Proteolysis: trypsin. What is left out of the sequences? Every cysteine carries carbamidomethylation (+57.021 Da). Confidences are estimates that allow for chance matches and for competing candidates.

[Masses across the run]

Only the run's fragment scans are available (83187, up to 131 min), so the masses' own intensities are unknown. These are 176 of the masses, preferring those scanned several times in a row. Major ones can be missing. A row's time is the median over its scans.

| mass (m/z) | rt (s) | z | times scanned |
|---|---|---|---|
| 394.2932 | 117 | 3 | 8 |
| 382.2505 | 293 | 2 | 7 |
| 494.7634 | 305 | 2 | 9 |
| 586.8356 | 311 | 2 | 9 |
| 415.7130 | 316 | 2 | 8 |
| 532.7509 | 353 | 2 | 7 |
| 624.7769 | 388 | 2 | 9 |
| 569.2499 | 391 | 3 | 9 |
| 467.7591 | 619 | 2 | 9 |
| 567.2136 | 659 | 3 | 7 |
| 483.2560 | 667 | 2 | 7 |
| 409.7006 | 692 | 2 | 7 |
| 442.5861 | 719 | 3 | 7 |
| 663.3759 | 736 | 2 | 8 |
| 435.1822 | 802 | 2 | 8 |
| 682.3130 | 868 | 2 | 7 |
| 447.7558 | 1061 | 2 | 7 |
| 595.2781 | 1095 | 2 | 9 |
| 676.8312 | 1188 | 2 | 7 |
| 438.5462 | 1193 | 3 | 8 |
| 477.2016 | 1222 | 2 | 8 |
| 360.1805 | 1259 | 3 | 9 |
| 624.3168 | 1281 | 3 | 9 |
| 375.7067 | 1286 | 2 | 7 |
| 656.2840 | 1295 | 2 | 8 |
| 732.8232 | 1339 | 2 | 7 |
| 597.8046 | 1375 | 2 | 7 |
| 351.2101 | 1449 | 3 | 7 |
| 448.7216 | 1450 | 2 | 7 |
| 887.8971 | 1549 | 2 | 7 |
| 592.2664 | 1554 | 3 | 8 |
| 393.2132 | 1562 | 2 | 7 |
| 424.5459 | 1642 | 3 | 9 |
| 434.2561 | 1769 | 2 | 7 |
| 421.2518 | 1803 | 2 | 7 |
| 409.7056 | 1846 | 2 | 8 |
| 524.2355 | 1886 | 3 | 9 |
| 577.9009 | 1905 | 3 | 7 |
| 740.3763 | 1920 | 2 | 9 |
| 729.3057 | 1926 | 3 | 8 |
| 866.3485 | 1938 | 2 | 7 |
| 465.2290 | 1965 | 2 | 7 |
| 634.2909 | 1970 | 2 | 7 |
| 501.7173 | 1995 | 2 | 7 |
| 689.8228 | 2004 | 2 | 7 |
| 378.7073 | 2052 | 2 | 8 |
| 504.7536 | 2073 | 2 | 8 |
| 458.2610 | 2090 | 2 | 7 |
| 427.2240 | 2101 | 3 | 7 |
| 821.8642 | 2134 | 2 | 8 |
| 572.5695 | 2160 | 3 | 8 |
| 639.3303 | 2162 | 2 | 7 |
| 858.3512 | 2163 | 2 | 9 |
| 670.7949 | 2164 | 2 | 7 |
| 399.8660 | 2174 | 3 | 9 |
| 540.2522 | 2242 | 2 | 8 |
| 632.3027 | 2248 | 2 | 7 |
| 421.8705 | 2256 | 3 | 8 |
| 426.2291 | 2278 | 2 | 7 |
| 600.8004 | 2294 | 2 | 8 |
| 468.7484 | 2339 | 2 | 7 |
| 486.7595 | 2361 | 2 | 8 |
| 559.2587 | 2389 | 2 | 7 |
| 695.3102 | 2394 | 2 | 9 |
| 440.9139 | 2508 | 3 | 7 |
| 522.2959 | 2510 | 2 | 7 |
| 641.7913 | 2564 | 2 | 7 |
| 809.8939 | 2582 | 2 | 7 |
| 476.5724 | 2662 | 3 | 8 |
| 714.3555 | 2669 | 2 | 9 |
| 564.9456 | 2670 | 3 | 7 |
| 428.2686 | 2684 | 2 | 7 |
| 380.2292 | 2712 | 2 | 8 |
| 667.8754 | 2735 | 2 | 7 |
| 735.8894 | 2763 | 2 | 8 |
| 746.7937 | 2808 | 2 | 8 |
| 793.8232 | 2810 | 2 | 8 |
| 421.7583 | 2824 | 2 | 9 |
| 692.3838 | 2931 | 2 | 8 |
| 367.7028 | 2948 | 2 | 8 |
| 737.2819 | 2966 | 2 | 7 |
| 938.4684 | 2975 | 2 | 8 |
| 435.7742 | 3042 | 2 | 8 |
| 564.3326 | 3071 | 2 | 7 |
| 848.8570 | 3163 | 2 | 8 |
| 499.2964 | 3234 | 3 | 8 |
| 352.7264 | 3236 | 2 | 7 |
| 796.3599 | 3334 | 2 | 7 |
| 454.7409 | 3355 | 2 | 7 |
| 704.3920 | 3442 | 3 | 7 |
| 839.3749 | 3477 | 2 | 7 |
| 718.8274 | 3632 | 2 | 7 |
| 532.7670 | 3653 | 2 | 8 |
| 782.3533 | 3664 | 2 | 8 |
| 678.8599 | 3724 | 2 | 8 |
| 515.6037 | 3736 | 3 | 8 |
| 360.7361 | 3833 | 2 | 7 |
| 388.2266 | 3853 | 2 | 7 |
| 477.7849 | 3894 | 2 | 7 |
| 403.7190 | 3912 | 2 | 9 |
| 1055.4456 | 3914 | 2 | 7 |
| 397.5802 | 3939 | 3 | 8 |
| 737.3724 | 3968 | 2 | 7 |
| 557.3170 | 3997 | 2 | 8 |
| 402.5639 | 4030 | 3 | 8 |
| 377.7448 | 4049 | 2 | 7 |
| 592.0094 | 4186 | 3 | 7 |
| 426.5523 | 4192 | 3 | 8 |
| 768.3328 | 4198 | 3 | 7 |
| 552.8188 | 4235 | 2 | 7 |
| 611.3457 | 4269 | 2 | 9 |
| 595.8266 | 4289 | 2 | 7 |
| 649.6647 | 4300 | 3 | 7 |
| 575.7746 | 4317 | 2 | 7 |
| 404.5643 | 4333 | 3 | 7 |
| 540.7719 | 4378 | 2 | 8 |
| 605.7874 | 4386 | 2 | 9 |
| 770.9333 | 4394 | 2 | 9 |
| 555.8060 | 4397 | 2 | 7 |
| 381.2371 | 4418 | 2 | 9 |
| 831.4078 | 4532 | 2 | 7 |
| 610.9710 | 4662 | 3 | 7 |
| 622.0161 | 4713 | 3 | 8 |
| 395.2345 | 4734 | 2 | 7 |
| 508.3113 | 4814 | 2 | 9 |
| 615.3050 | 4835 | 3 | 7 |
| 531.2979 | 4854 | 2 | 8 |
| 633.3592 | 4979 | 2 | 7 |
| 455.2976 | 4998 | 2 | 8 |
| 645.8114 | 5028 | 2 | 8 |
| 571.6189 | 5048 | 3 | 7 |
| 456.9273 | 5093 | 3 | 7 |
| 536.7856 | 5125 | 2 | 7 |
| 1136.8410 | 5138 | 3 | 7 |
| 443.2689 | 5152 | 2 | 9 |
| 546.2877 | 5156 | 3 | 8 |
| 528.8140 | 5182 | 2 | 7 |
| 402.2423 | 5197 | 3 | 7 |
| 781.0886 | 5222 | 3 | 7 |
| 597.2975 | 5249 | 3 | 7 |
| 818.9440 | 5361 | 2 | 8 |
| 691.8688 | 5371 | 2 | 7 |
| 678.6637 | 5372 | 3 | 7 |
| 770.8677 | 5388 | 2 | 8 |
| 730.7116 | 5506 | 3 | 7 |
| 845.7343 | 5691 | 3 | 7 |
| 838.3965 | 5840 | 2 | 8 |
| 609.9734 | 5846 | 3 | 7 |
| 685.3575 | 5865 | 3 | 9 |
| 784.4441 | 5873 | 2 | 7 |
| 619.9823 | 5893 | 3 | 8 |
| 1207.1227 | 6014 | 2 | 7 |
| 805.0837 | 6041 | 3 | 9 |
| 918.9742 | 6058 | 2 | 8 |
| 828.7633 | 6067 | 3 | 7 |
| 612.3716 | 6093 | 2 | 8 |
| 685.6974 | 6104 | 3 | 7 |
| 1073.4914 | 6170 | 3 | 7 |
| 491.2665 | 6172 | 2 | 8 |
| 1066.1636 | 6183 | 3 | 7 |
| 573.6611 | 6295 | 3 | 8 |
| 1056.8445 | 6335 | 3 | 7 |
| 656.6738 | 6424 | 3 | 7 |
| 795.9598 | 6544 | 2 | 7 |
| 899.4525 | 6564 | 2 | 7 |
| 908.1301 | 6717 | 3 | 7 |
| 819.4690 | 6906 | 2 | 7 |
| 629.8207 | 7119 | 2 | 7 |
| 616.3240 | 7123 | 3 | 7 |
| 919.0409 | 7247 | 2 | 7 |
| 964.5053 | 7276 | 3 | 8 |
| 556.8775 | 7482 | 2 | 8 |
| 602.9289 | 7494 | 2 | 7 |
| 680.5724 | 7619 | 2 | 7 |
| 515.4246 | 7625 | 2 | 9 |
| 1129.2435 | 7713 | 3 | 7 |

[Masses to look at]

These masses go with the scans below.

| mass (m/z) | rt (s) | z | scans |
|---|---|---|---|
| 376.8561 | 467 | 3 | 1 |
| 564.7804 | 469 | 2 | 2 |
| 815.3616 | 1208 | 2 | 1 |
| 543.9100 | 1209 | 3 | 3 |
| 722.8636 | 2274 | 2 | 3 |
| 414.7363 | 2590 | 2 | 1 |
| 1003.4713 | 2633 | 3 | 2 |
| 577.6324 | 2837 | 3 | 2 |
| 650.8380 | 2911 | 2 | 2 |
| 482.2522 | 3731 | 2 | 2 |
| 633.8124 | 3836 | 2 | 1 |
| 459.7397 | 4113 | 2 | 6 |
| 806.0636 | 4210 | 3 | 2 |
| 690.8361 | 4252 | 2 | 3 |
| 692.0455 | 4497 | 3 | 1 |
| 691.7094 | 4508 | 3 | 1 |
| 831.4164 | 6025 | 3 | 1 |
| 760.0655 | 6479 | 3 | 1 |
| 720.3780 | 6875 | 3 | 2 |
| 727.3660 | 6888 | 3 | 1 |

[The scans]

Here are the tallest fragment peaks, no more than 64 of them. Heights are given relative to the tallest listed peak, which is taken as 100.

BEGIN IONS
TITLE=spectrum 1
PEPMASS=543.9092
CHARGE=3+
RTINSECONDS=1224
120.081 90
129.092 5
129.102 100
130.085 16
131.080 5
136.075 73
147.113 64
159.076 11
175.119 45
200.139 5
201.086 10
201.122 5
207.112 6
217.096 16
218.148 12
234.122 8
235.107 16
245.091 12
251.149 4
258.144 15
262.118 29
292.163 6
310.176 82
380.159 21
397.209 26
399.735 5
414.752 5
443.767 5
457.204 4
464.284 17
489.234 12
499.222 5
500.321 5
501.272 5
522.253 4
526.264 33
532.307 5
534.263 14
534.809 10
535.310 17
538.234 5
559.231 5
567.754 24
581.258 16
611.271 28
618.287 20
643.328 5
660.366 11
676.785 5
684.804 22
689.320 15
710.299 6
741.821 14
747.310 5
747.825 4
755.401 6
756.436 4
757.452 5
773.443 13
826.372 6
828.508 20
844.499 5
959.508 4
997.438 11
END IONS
Marked peaks: 175.119: y1 +R, 489.234: y4 +QGE, 618.287: y5 +E, 689.320: y6 +A, 826.372: y7 +H, 997.438: y9 +GN, 499.222: y9++, 567.754: y10++ +H, 611.271: y11++ +S, 684.804: y12++ +F, 741.821: y13++ +N, 262.118: b2 +FN, 559.231: y10-NH3++, 245.091: b2-NH3, 234.122: a2, 538.234: p-NH3+++, 120.081: imm. F
Possible sequences:
1. FNFSHGNHAEQGER: 99%

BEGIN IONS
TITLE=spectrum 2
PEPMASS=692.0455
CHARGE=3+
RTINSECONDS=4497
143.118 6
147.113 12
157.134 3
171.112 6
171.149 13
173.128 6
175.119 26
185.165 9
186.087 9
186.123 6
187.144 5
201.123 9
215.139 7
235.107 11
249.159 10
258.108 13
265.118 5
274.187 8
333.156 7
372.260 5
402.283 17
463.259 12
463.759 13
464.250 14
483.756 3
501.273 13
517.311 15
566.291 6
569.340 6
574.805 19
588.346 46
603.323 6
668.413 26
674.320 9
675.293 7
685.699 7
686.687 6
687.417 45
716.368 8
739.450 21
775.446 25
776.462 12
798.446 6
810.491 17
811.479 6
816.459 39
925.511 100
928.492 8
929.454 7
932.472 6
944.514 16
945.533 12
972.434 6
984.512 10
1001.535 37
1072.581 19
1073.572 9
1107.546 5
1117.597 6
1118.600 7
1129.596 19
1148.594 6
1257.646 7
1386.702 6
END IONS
Marked peaks: 175.119: y1 +R, 274.187: y2 +V, 402.283: y3 +K, 517.311: y4 +D, 588.346: y5 +A, 687.417: y6 +V, 816.459: y7 +E, 944.514: y8 +Q, 1001.535: y9 +G, 501.273: y9++, 1148.594: y10 +F, 574.805: y10++, 569.340: b5, 668.413: b6 +V, 739.450: b7 +A, 810.491: b8 +A, 925.511: b9 +D, 463.259: b9++, 1072.581: b10 +F, 1129.596: b11 +G, 1257.646: b12 +Q, 1386.702: b13 +E, 798.446: y7-H2O, 463.759: y8-H2O++, 464.250: y8-NH3++, 984.512: y9-NH3, 566.291: y10-NH3++, 171.149: a2, 685.699: p-H2O+++, 143.118: int. VA-CO, 171.112: int. VA, 186.087: int. GQ, 258.108: int. QE, 333.156: int. FGQ
Possible sequences:
1. VVRDVVAADFGQEVADKVR with an M+1 precursor: 99%

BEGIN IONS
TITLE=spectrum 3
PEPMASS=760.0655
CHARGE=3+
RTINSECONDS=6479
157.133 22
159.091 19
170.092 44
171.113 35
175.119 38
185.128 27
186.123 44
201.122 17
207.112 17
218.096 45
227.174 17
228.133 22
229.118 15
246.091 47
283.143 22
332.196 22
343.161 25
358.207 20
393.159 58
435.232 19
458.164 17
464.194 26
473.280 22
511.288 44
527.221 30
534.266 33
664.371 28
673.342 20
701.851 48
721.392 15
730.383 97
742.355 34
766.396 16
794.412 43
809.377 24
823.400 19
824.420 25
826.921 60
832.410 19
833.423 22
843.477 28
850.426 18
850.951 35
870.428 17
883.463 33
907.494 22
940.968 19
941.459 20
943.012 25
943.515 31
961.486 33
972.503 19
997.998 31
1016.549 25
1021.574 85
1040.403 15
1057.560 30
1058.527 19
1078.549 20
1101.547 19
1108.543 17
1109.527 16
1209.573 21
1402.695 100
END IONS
Marked peaks: 826.921: y15++, 883.463: y16++ +I, 940.968: y17++ +D, 997.998: y18++ +N, 171.113: b2 +VA
Possible sequences:
1. VAINDIGTEEDFIKAVDSTIK: 80%

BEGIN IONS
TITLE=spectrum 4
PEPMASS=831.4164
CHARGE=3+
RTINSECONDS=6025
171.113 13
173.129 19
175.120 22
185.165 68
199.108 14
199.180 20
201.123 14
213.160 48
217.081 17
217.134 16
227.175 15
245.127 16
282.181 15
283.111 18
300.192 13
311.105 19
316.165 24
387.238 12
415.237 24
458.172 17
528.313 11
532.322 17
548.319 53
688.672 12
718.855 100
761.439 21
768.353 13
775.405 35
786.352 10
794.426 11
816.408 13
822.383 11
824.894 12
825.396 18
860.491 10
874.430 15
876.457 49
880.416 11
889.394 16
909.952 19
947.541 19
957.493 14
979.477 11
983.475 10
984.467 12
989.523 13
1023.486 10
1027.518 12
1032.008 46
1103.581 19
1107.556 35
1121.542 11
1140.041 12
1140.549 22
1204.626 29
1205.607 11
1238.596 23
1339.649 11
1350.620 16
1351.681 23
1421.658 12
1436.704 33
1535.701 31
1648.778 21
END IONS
Marked peaks: 1350.620: y11, 1421.658: y12 +A, 1535.701: y13 +N, 768.353: y13++, 1648.778: y14 +I, 824.894: y14++, 874.430: y15++ +V, 909.952: y16++ +A, 983.475: y17++ +F, 1032.008: y18++ +P, 1140.041: y20++ +SE, 213.160: b2 +VL, 300.192: b3 +S, 1023.486: y18-NH3++, 282.181: b3-H2O, 185.165: a2, 316.165: int. PFA, 528.313: int. PFAVI, 825.396: y14++ isotope, 1140.549: y20++ isotope
Possible sequences:
1. VLSEPFAVINADDYYGKEAYVK with an M+1 precursor: 99%

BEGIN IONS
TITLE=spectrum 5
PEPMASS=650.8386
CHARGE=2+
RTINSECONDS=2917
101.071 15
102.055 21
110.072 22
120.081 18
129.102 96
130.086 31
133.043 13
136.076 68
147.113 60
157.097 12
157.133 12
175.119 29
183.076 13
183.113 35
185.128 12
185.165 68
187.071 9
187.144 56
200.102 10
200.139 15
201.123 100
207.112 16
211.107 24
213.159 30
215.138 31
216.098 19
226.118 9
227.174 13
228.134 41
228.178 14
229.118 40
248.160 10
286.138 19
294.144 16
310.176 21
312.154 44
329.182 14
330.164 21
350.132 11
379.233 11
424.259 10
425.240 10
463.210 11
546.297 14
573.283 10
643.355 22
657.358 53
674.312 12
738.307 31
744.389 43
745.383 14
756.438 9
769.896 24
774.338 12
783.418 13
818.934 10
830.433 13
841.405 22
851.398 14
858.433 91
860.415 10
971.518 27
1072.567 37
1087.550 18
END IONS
Marked peaks: 147.113: y1 +K, 657.358: y6, 329.182: y6++, 744.389: y7 +S, 858.433: y8 +N, 971.518: y9 +I, 1072.567: y10 +T, 229.118: b2 +EV, 330.164: b3 +T, 129.102: y1-H2O, 130.086: y1-NH3, 841.405: y8-NH3, 211.107: b2-H2O, 312.154: b3-H2O, 425.240: b4-H2O, 102.055: a1, 201.123: a2, 286.138: int. DAV, 101.071: imm. Q
Possible sequences:
1. EVTINSPQDAVK: 99%

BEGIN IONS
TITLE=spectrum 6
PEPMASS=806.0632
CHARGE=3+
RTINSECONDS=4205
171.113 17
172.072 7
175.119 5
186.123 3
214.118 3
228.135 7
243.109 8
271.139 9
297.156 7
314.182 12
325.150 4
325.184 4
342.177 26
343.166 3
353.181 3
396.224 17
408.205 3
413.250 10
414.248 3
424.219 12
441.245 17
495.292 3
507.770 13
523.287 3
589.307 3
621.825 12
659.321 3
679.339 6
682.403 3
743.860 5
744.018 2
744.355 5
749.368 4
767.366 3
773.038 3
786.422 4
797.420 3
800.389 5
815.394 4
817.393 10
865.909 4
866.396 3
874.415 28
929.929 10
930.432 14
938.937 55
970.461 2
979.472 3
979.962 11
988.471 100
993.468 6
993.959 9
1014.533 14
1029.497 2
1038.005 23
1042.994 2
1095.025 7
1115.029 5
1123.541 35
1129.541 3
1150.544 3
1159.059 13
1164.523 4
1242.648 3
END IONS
Marked peaks: 175.119: y1 +R, 589.307: y4 +ERE, 815.394: y6 +PE, 408.205: y6++, 1014.533: y8 +KA, 507.770: y8++, 1242.648: y10 +ID, 621.825: y10++, 679.339: y11++ +D, 743.860: y12++ +E, 817.393: y13++ +F, 874.415: y14++ +N, 938.937: y15++ +E, 988.471: y16++ +V, 1038.005: y17++ +V, 1095.025: y18++ +N, 1123.541: y19++ +G, 1159.059: y20++ +A, 773.038: y20+++, 171.113: b2 +VA, 228.135: b3 +G, 342.177: b4 +N, 441.245: b5 +V, 865.909: y14-NH3++, 929.929: y15-H2O++, 930.432: y15-NH3++, 979.472: y16-H2O++, 979.962: y16-NH3++, 1029.497: y17-NH3++, 1115.029: y19-NH3++, 1150.544: y20-NH3++, 325.150: b4-NH3, 424.219: b5-NH3, 523.287: b6-NH3, 314.182: a4, 413.250: a5, 800.389: p-NH3+++, 172.072: int. GN, 186.123: int. NV-CO, 214.118: int. NV, 243.109: int. AGN, 271.139: int. GNV, 744.355: y12++ isotope
Possible sequences:
1. VAGNVVENFEDIDKAPEERER: 99%

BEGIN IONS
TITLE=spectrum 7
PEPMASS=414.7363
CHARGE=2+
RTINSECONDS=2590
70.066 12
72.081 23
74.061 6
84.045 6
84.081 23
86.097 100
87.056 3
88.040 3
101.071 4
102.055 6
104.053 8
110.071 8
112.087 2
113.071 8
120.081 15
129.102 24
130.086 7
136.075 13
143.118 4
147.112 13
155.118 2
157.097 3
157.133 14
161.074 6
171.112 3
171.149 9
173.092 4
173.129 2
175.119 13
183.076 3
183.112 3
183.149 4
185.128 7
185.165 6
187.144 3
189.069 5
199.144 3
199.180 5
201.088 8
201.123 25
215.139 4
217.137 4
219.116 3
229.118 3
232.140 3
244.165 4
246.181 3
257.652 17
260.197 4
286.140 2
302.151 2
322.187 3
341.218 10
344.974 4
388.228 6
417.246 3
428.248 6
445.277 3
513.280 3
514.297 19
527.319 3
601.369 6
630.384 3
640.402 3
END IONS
Marked peaks: 147.112: y1 +K, 244.165: y2 +P, 341.218: y3 +P, 428.248: y4 +S, 527.319: y5 +V, 640.402: y6 +I, 189.069: b2 +GM, 302.151: b3 +I, 129.102: y1-H2O, 130.086: y1-NH3, 161.074: a2, 70.066: imm. P, 72.081: imm. V, 84.081: imm. K-NH3, 86.097: imm. L/I, 104.053: imm. M
Possible sequences:
1. GMIVSPPK: 99%

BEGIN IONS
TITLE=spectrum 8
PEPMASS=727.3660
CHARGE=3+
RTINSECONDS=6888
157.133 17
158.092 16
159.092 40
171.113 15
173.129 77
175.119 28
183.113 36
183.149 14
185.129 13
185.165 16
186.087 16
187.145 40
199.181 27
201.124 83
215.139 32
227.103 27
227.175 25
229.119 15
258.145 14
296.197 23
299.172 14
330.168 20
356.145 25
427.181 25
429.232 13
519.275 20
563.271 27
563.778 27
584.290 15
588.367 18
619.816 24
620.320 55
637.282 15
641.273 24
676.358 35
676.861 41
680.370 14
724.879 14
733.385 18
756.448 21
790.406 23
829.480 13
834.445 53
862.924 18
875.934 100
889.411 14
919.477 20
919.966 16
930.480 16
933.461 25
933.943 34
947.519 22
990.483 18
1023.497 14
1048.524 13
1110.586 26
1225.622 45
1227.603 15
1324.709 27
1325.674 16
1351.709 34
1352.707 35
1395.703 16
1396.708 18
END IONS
Marked peaks: 676.358: y6, 733.385: y7 +G, 790.406: y8 +G, 584.290: y11++ +E(na)IL, 862.924: y16++, 919.477: y17++ +L, 258.145: y2-H2O, 330.168: y6-NH3++, 159.092: imm. W
Possible sequences:
1. GVWLDTPMIEILGGEGTIEK with a sodium ion in place of a proton (+21.982 Da); the site is not settled: 40%

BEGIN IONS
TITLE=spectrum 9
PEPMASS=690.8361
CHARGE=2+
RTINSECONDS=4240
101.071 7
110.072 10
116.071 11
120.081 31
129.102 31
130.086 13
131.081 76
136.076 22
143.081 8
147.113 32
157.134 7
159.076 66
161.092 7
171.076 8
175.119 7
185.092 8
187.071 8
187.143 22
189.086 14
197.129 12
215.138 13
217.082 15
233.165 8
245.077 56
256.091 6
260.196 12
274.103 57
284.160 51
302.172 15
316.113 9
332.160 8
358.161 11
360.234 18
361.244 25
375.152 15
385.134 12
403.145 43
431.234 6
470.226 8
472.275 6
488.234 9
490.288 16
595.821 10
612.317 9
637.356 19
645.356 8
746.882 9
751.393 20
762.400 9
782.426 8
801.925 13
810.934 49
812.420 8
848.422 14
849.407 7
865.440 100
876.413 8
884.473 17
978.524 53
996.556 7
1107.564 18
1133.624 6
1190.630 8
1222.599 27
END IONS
Marked peaks: 147.113: y1 +K, 260.196: y2 +L, 361.244: y3 +T, 490.288: y4 +E, 637.356: y5 +F, 751.393: y6 +N, 865.440: y7 +N, 978.524: y8 +I, 1107.564: y9 +E, 1222.599: y10 +D, 159.076: b2 +SA, 274.103: b3 +D, 403.145: b4 +E, 129.102: y1-H2O, 130.086: y1-NH3, 472.275: y4-H2O, 848.422: y7-NH3, 256.091: b3-H2O, 385.134: b4-H2O, 131.081: a2, 375.152: a4, 187.071: int. AD, 187.143: int. TL-CO, 197.129: int. TL-H2O, 215.138: int. TL, 217.082: int. DE-CO, 245.077: int. DE, 316.113: int. ADE, 358.161: int. DEI, 120.081: imm. F
Possible sequences:
1. SADEINNFETLK: 99%
Apparently also in the isolation window: STIFPSFVGHTIAVHDGRK [z=3] - 189.086: b2, 302.172: b3, 360.234: y3, 612.317: y5, 782.426: y7, 996.556: y9, 1133.624: y10, 1190.630: y11

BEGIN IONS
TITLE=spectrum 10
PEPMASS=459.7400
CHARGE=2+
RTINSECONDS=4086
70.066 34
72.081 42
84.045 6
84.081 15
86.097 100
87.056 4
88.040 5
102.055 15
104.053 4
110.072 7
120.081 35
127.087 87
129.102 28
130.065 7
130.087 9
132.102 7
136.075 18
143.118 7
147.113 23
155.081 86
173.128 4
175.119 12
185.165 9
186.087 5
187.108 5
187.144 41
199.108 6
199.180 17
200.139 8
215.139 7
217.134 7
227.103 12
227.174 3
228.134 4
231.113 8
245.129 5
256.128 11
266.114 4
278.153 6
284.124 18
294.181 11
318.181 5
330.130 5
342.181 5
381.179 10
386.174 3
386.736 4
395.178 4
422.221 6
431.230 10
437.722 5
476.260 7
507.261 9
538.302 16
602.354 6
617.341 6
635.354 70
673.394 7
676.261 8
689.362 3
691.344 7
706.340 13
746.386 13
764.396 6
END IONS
Marked peaks: 147.113: y1 +K, 294.181: y2 +F, 538.302: y4 +PF, 635.354: y5 +P, 318.181: y5++, 764.396: y6 +E, 431.230: y7++ +P, 155.081: b2 +GP, 284.124: b3 +E, 381.179: b4 +P, 129.102: y1-H2O, 130.087: y1-NH3, 746.386: y6-H2O, 422.221: y7-H2O++, 266.114: b3-H2O, 127.087: a2, 256.128: a3, 199.108: int. PE-CO, 217.134: int. PF-CO, 227.103: int. PE, 245.129: int. PF, 342.181: int. PPF, 70.066: imm. P, 84.045: imm. E-H2O, 84.081: imm. K-NH3, 102.055: imm. E, 120.081: imm. F
Possible sequences:
1. GPEPPFFK: 99%

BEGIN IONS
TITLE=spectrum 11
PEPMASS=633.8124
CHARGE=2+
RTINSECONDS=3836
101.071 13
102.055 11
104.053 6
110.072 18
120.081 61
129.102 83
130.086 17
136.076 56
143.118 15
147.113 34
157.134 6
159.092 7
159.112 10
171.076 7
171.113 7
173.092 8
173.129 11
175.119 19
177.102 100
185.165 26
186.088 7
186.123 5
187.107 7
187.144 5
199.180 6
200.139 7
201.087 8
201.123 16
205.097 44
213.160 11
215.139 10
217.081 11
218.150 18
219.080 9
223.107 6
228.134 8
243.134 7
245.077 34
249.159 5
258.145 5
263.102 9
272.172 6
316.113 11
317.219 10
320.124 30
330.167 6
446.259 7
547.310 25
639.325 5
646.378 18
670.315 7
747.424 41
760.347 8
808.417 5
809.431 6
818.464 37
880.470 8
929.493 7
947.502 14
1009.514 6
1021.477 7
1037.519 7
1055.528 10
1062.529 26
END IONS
Marked peaks: 147.113: y1 +K, 218.150: y2 +A, 317.219: y3 +V, 446.259: y4 +E, 547.310: y5 +T, 646.378: y6 +V, 747.424: y7 +T, 818.464: y8 +A, 947.502: y9 +E, 1062.529: y10 +D, 205.097: b2 +GF, 320.124: b3 +D, 129.102: y1-H2O, 130.086: y1-NH3, 200.139: y2-H2O, 201.123: y2-NH3, 929.493: y9-H2O, 177.102: a2, 143.118: int. VA-CO, 171.113: int. VA, 173.092: int. AT, 201.087: int. EA, 217.081: int. DE-CO, 245.077: int. DE, 263.102: int. FD, 316.113: int. DEA, 330.167: int. VTE, 102.055: imm. E, 120.081: imm. F
Possible sequences:
1. GFDEATVTEVAK: 99%

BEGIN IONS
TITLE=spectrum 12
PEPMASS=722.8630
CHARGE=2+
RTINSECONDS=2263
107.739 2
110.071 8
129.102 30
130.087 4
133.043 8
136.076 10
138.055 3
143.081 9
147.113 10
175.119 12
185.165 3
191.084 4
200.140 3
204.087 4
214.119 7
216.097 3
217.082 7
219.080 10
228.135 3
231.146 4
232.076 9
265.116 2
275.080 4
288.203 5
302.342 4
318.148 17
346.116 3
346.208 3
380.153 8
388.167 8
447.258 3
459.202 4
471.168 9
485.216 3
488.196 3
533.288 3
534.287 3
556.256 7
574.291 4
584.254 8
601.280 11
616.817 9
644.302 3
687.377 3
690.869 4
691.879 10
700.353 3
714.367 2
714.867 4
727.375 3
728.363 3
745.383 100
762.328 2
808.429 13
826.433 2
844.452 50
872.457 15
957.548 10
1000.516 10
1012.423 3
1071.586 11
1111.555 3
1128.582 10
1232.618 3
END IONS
Marked peaks: 147.113: y1 +K, 346.208: y4 +GAA, 447.258: y5 +T, 534.287: y6 +S, 745.383: y8 +PN, 844.452: y9 +V, 957.548: y10 +I, 1071.586: y11 +N, 143.081: b2 +AA, 214.119: b3 +A, 488.196: b5 +CN, 601.280: b6 +I, 700.353: b7 +V, 129.102: y1-H2O, 130.087: y1-NH3, 200.140: y2-H2O, 727.375: y8-H2O, 728.363: y8-NH3, 826.433: y9-H2O, 471.168: b5-NH3, 584.254: b6-NH3, 228.135: int. NI, 232.076: int. AC, 275.080: int. CN, 346.116: int. ACN, 388.167: int. CNI, 459.202: int. ACNI, 133.043: imm. C(cam)
Possible sequences:
1. AAACNIVPNSTGAAK: 99%
Apparently also in the isolation window: M(ox)AVQQGQIDVANR [z=2] - 175.119: y1, 219.080: b2, 318.148: b3, 574.291: y5, 687.377: y6, 872.457: y8, 1000.516: y9, 1128.582: y10

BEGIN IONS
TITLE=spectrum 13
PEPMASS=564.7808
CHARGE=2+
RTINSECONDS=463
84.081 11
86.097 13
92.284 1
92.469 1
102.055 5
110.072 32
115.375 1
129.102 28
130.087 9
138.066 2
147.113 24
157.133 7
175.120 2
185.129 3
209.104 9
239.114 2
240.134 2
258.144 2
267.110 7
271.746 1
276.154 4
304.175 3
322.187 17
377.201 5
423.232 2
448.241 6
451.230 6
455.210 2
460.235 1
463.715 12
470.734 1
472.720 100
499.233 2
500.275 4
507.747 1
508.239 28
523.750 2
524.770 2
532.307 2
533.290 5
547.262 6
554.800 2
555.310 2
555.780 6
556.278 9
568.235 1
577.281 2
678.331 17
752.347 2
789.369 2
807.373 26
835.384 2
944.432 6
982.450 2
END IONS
Marked peaks: 147.113: y1 +K, 276.154: y2 +E, 377.201: y3 +T, 448.241: y4 +A, 577.281: y5 +E, 678.331: y6 +T, 807.373: y7 +E, 944.432: y8 +H, 472.720: y8++, 508.239: y9++ +A, 185.129: b2 +LA, 322.187: b3 +H, 451.230: b4 +E, 982.450: b9, 129.102: y1-H2O, 130.087: y1-NH3, 258.144: y2-H2O, 789.369: y7-H2O, 463.715: y8-H2O++, 499.233: y9-H2O++, 304.175: b3-H2O, 157.133: a2, 423.232: a4, 555.780: p-H2O++, 209.104: int. AH, 239.114: int. HE-CO, 267.110: int. HE, 84.081: imm. K-NH3, 86.097: imm. L/I, 102.055: imm. E, 110.072: imm. H
Possible sequences:
1. LAHETEATEK: 99%

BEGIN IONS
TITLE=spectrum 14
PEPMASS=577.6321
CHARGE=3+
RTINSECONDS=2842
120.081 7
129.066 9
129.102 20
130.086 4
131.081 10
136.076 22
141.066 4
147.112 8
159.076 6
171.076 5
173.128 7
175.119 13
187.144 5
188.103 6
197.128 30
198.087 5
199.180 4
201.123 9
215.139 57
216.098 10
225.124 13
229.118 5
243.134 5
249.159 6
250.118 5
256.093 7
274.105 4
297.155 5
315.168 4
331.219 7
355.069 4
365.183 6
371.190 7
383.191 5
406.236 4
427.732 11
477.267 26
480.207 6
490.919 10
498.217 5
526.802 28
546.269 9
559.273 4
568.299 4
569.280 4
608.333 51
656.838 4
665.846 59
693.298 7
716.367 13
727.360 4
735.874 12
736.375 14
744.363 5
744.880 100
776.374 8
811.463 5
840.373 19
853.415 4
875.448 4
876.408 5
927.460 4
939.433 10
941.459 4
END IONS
Marked peaks: 175.119: y1 +R, 331.219: y2 +R, 371.190: y6++, 427.732: y7++ +I, 477.267: y8++ +V, 526.802: y9++ +V, 608.333: y10++ +Y, 665.846: y11++ +D, 716.367: y12++ +T, 744.880: y13++ +G, 243.134: b2 +EI, 656.838: y11-H2O++, 735.874: y13-H2O++, 736.375: y13-NH3++, 225.124: b2-H2O, 383.191: b4-H2O, 498.217: b5-H2O, 215.139: a2, 131.081: int. GT-CO, 141.066: int. GT-H2O, 159.076: int. GT, 256.093: int. GTD-H2O, 274.105: int. GTD, 136.076: imm. Y
Possible sequences:
1. EIGTDYVVIGHSERR: 99%

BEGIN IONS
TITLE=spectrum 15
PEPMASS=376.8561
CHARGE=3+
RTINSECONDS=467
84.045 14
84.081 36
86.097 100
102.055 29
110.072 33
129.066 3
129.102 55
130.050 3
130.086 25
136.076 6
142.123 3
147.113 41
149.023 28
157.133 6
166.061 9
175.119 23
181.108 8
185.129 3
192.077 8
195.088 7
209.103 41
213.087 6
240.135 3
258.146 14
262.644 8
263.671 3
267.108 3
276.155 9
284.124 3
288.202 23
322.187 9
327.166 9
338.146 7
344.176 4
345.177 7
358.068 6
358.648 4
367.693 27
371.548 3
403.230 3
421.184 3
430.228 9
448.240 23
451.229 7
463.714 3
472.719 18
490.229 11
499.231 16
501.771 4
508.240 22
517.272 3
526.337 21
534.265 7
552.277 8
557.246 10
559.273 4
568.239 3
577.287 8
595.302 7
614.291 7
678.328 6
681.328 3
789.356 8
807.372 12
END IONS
Same neutral mass as scan 13, in a different charge state and at about the same time. The peaks in common include that scan's y1, y2, y4, y5, y6, y7, y8++ and y9++.
Marked peaks: 147.113: y1 +K, 276.155: y2 +E, 448.240: y4 +AT, 577.287: y5 +E, 678.328: y6 +T, 807.372: y7 +E, 472.719: y8++ +H, 508.240: y9++ +A, 185.129: b2 +LA, 322.187: b3 +H, 451.229: b4 +E, 552.277: b5 +T, 129.102: y1-H2O, 130.086: y1-NH3, 258.146: y2-H2O, 430.228: y4-H2O, 559.273: y5-H2O, 789.356: y7-H2O, 463.714: y8-H2O++, 499.231: y9-H2O++, 534.265: b5-H2O, 157.133: a2, 181.108: int. AH-CO, 209.103: int. AH, 267.108: int. HE, 338.146: int. AHE, 84.045: imm. E-H2O, 84.081: imm. K-NH3, 86.097: imm. L/I, 102.055: imm. E, 110.072: imm. H
Possible sequences:
1. LAHETEATEK: 99%

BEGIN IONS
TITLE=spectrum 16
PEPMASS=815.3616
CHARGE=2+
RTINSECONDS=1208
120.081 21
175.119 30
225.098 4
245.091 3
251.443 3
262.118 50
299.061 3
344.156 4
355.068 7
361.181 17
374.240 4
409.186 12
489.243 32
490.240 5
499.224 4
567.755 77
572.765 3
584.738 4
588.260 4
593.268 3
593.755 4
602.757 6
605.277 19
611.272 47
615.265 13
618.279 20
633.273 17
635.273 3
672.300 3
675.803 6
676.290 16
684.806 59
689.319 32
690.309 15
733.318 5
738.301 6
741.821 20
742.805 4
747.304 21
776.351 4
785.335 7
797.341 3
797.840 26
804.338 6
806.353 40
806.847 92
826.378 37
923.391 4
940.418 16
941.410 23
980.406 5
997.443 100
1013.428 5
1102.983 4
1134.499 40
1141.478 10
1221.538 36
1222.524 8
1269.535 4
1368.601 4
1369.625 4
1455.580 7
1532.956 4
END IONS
The same neutral mass as scan 1, in a different charge state and at about the same time. Recurring here: that scan's y6, y7, y9, y9++, y10++, y11++, y12++ and y13++.
Marked peaks: 175.119: y1 +R, 361.181: y3 +GE, 489.243: y4 +Q, 618.279: y5 +E, 689.319: y6 +A, 826.378: y7 +H, 940.418: y8 +N, 997.443: y9 +G, 499.224: y9++, 1134.499: y10 +H, 567.755: y10++, 1221.538: y11 +S, 611.272: y11++, 1368.601: y12 +F, 684.806: y12++, 741.821: y13++ +N, 262.118: b2 +FN, 409.186: b3 +F, 633.273: b5 +SH, 804.338: b7 +GN, 941.410: b8 +H, 1141.478: b10 +AE, 1269.535: b11 +Q, 635.273: b11++, 1455.580: b13 +GE, 344.156: y3-NH3, 980.406: y9-NH3, 602.757: y11-NH3++, 675.803: y12-H2O++, 676.290: y12-NH3++, 733.318: y13-NH3++, 245.091: b2-NH3, 615.265: b5-H2O, 923.391: b8-H2O, 605.277: a5, 806.353: p-H2O++, 806.847: p-NH3++, 225.098: int. SH, 120.081: imm. F
Possible sequences:
1. FNFSHGNHAEQGER: 99%

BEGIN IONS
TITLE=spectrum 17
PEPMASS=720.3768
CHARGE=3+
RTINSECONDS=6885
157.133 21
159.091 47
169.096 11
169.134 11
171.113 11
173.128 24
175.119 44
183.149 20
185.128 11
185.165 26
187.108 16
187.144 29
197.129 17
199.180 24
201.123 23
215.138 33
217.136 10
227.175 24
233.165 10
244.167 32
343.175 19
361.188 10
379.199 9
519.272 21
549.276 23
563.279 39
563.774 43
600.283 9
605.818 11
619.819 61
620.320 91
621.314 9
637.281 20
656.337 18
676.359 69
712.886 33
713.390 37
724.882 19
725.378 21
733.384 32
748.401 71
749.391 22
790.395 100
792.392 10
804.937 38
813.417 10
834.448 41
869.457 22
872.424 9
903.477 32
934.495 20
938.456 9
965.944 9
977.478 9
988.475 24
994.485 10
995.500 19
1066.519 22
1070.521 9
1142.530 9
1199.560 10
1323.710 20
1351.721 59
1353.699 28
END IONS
Marked peaks: 676.359: y6, 733.384: y7 +G, 790.395: y8 +G, 903.477: y9 +L, 343.175: b3 +GVW, 995.500: b9-H2O, 159.091: imm. W
Possible sequences:
1. GVWLDTPMIEILGGEGTIEK with an M+1 precursor: 80%

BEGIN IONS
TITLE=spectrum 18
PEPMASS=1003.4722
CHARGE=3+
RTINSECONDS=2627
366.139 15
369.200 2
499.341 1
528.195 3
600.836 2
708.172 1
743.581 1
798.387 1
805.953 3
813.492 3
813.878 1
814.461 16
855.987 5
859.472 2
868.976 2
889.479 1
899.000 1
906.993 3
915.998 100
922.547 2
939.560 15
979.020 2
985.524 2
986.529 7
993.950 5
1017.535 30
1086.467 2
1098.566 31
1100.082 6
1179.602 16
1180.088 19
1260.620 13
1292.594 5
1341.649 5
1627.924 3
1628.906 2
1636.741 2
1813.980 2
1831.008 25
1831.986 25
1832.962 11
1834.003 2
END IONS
Marked peaks: no ion series assigned
Possible sequences: unidentified

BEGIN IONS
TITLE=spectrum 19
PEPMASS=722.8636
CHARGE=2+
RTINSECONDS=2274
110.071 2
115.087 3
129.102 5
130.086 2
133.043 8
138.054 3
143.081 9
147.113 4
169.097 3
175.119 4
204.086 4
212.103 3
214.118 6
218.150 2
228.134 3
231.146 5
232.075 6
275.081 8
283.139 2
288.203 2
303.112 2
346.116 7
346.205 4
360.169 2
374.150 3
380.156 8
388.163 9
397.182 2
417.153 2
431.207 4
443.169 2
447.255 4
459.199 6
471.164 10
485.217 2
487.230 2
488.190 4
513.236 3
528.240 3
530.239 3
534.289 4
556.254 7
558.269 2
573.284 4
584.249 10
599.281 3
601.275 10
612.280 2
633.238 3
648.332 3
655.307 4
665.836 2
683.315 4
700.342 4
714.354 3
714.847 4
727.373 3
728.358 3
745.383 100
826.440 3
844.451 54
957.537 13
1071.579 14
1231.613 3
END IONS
Same precursor as scan 12 and at about the same time. The peaks in common include that scan's y1, y4, y5, y6, y8, y9, y10 and y11.
Marked peaks: 147.113: y1 +K, 218.150: y2 +A, 346.205: y4 +GA, 447.255: y5 +T, 534.289: y6 +S, 648.332: y7 +N, 745.383: y8 +P, 844.451: y9 +V, 957.537: y10 +I, 1071.579: y11 +N, 1231.613: y12 +C, 143.081: b2 +AA, 214.118: b3 +A, 374.150: b4 +C, 488.190: b5 +N, 601.275: b6 +I, 700.342: b7 +V, 129.102: y1-H2O, 130.086: y1-NH3, 727.373: y8-H2O, 728.358: y8-NH3, 826.440: y9-H2O, 471.164: b5-NH3, 584.249: b6-NH3, 683.315: b7-NH3, 115.087: a2, 573.284: a6, 714.354: p-NH3++, 212.103: int. PN, 228.134: int. NI, 232.075: int. AC, 275.081: int. CN, 303.112: int. AAC, 346.116: int. ACN, 388.163: int. CNI, 417.153: int. AACN, 459.199: int. ACNI, 487.230: int. CNIV, 528.240: int. PNSTGA, 133.043: imm. C(cam)
Possible sequences:
1. AAACNIVPNSTGAAK: 99%

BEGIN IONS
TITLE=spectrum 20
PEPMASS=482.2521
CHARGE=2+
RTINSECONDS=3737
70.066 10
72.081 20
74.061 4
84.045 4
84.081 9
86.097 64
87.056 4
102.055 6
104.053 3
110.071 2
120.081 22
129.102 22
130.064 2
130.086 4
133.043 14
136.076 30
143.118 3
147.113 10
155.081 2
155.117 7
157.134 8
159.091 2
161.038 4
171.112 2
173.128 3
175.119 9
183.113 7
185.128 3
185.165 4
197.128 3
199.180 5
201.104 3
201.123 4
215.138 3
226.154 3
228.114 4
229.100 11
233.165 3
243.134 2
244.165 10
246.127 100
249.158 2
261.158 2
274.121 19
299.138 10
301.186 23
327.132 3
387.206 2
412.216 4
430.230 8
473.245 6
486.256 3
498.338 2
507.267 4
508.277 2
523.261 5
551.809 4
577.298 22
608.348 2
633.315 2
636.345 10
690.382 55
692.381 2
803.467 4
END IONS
Marked peaks: 147.113: y1 +K, 244.165: y2 +P, 301.186: y3 +G, 430.230: y4 +E, 577.298: y5 +F, 690.382: y6 +I, 803.467: y7 +I, 274.121: b2 +CI, 387.206: b3 +I, 129.102: y1-H2O, 130.086: y1-NH3, 226.154: y2-H2O, 412.216: y4-H2O, 133.043: a1, 246.127: a2, 473.245: p-H2O++, 155.081: int. GP, 233.165: int. IF-CO, 261.158: int. IF, 70.066: imm. P, 84.045: imm. E-H2O, 84.081: imm. K-NH3, 86.097: imm. L/I, 102.055: imm. E, 120.081: imm. F
Possible sequences:
1. CIIFEGPK: 99%

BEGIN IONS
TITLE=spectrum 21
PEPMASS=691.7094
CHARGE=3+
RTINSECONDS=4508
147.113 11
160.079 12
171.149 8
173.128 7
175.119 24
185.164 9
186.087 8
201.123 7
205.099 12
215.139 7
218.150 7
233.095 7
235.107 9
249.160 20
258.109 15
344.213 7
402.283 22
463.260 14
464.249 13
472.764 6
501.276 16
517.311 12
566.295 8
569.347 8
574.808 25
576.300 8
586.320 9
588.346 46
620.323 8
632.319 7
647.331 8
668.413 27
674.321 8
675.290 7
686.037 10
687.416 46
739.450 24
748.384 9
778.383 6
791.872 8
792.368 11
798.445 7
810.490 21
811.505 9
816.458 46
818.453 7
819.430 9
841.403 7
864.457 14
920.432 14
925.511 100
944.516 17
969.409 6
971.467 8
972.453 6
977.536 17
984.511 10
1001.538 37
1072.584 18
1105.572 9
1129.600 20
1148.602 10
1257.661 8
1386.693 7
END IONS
Marked peaks: 175.119: y1 +R, 402.283: y3 +KV, 517.311: y4 +D, 588.346: y5 +A, 687.416: y6 +V, 344.213: y6++, 816.458: y7 +E, 944.516: y8 +Q, 472.764: y8++, 1001.538: y9 +G, 501.276: y9++, 1148.602: y10 +F, 574.808: y10++, 632.319: y11++ +D, 569.347: b5, 668.413: b6 +V, 739.450: b7 +A, 810.490: b8 +A, 925.511: b9 +D, 463.260: b9++, 1072.584: b10 +F, 1129.600: b11 +G, 1257.661: b12 +Q, 1386.693: b13 +E, 798.445: y7-H2O, 464.249: y8-NH3++, 984.511: y9-NH3, 566.295: y10-NH3++, 620.323: b12-H2O++, 171.149: a2, 686.037: p-NH3+++, 186.087: int. GQ, 205.099: int. FG, 258.109: int. QE
Possible sequences:
1. VVRDVVAADFGQEVADKVR: 99%

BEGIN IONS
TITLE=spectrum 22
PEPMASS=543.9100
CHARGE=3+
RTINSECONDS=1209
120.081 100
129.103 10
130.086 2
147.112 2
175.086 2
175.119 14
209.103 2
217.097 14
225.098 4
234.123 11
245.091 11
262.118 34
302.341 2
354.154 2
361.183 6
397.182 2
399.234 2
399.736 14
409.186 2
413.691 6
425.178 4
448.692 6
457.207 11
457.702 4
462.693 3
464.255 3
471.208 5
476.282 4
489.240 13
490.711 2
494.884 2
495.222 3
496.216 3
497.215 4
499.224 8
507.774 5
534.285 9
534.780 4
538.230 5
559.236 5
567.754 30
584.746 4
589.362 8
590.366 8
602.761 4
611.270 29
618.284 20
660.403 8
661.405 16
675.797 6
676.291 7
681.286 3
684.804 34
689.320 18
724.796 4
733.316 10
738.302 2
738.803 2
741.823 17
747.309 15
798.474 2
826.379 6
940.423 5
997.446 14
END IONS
Same neutral mass as scan 16, at another charge and at about the same time. The peaks in common include that scan's y7, y8, y9, y9++, y10++, y11++, y12++ and y13++.
Marked peaks: 175.119: y1 +R, 361.183: y3 +GE, 489.240: y4 +Q, 618.284: y5 +E, 689.320: y6 +A, 826.379: y7 +H, 413.691: y7++, 940.423: y8 +N, 997.446: y9 +G, 499.224: y9++, 567.754: y10++ +H, 611.270: y11++ +S, 684.804: y12++ +F, 741.823: y13++ +N, 494.884: y13+++, 262.118: b2 +FN, 409.186: b3 +F, 496.216: b4 +S, 471.208: b8++, 490.711: y9-NH3++, 559.236: y10-NH3++, 602.761: y11-NH3++, 675.797: y12-H2O++, 676.291: y12-NH3++, 733.316: y13-NH3++, 245.091: b2-NH3, 462.693: b8-NH3++, 234.123: a2, 538.230: p-NH3+++, 209.103: int. HA, 225.098: int. SH, 120.081: imm. F, 495.222: y13+++ isotope
Possible sequences:
1. FNFSHGNHAEQGER: 99%
Apparently also in the isolation window: ASEHAILTSR [z=2] - 425.178: b4, 476.282: y4, 589.362: y5, 660.403: y6

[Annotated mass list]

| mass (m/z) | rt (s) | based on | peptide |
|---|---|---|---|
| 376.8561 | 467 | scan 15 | LAHETEATEK |
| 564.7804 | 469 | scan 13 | LAHETEATEK |
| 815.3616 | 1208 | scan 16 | FNFSHGNHAEQGER |
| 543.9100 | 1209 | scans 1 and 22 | FNFSHGNHAEQGER |
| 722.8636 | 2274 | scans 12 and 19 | AAACNIVPNSTGAAK |
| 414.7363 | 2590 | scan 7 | GMIVSPPK |
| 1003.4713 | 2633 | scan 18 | unlabelled |
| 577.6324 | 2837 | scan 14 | EIGTDYVVIGHSERR |
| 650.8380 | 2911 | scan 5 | EVTINSPQDAVK |
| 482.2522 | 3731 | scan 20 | CIIFEGPK |
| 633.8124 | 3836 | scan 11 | GFDEATVTEVAK |
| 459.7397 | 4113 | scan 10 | GPEPPFFK |
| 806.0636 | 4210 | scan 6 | VAGNVVENFEDIDKAPEERER |
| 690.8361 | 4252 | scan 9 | SADEINNFETLK |
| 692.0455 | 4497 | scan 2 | VVRDVVAADFGQEVADKVR with an M+1 precursor |
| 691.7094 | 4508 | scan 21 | VVRDVVAADFGQEVADKVR |
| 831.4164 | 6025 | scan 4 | VLSEPFAVINADDYYGKEAYVK with an M+1 precursor |
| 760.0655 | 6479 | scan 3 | VAINDIGTEEDFIKAVDSTIK (uncertain) |
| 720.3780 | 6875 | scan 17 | GVWLDTPMIEILGGEGTIEK with an M+1 precursor (uncertain) |
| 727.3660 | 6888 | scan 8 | GVWLDTPMIEILGGEGTIEK with a sodium ion in place of a proton (+21.982 Da); the site is not settled (only a guess) |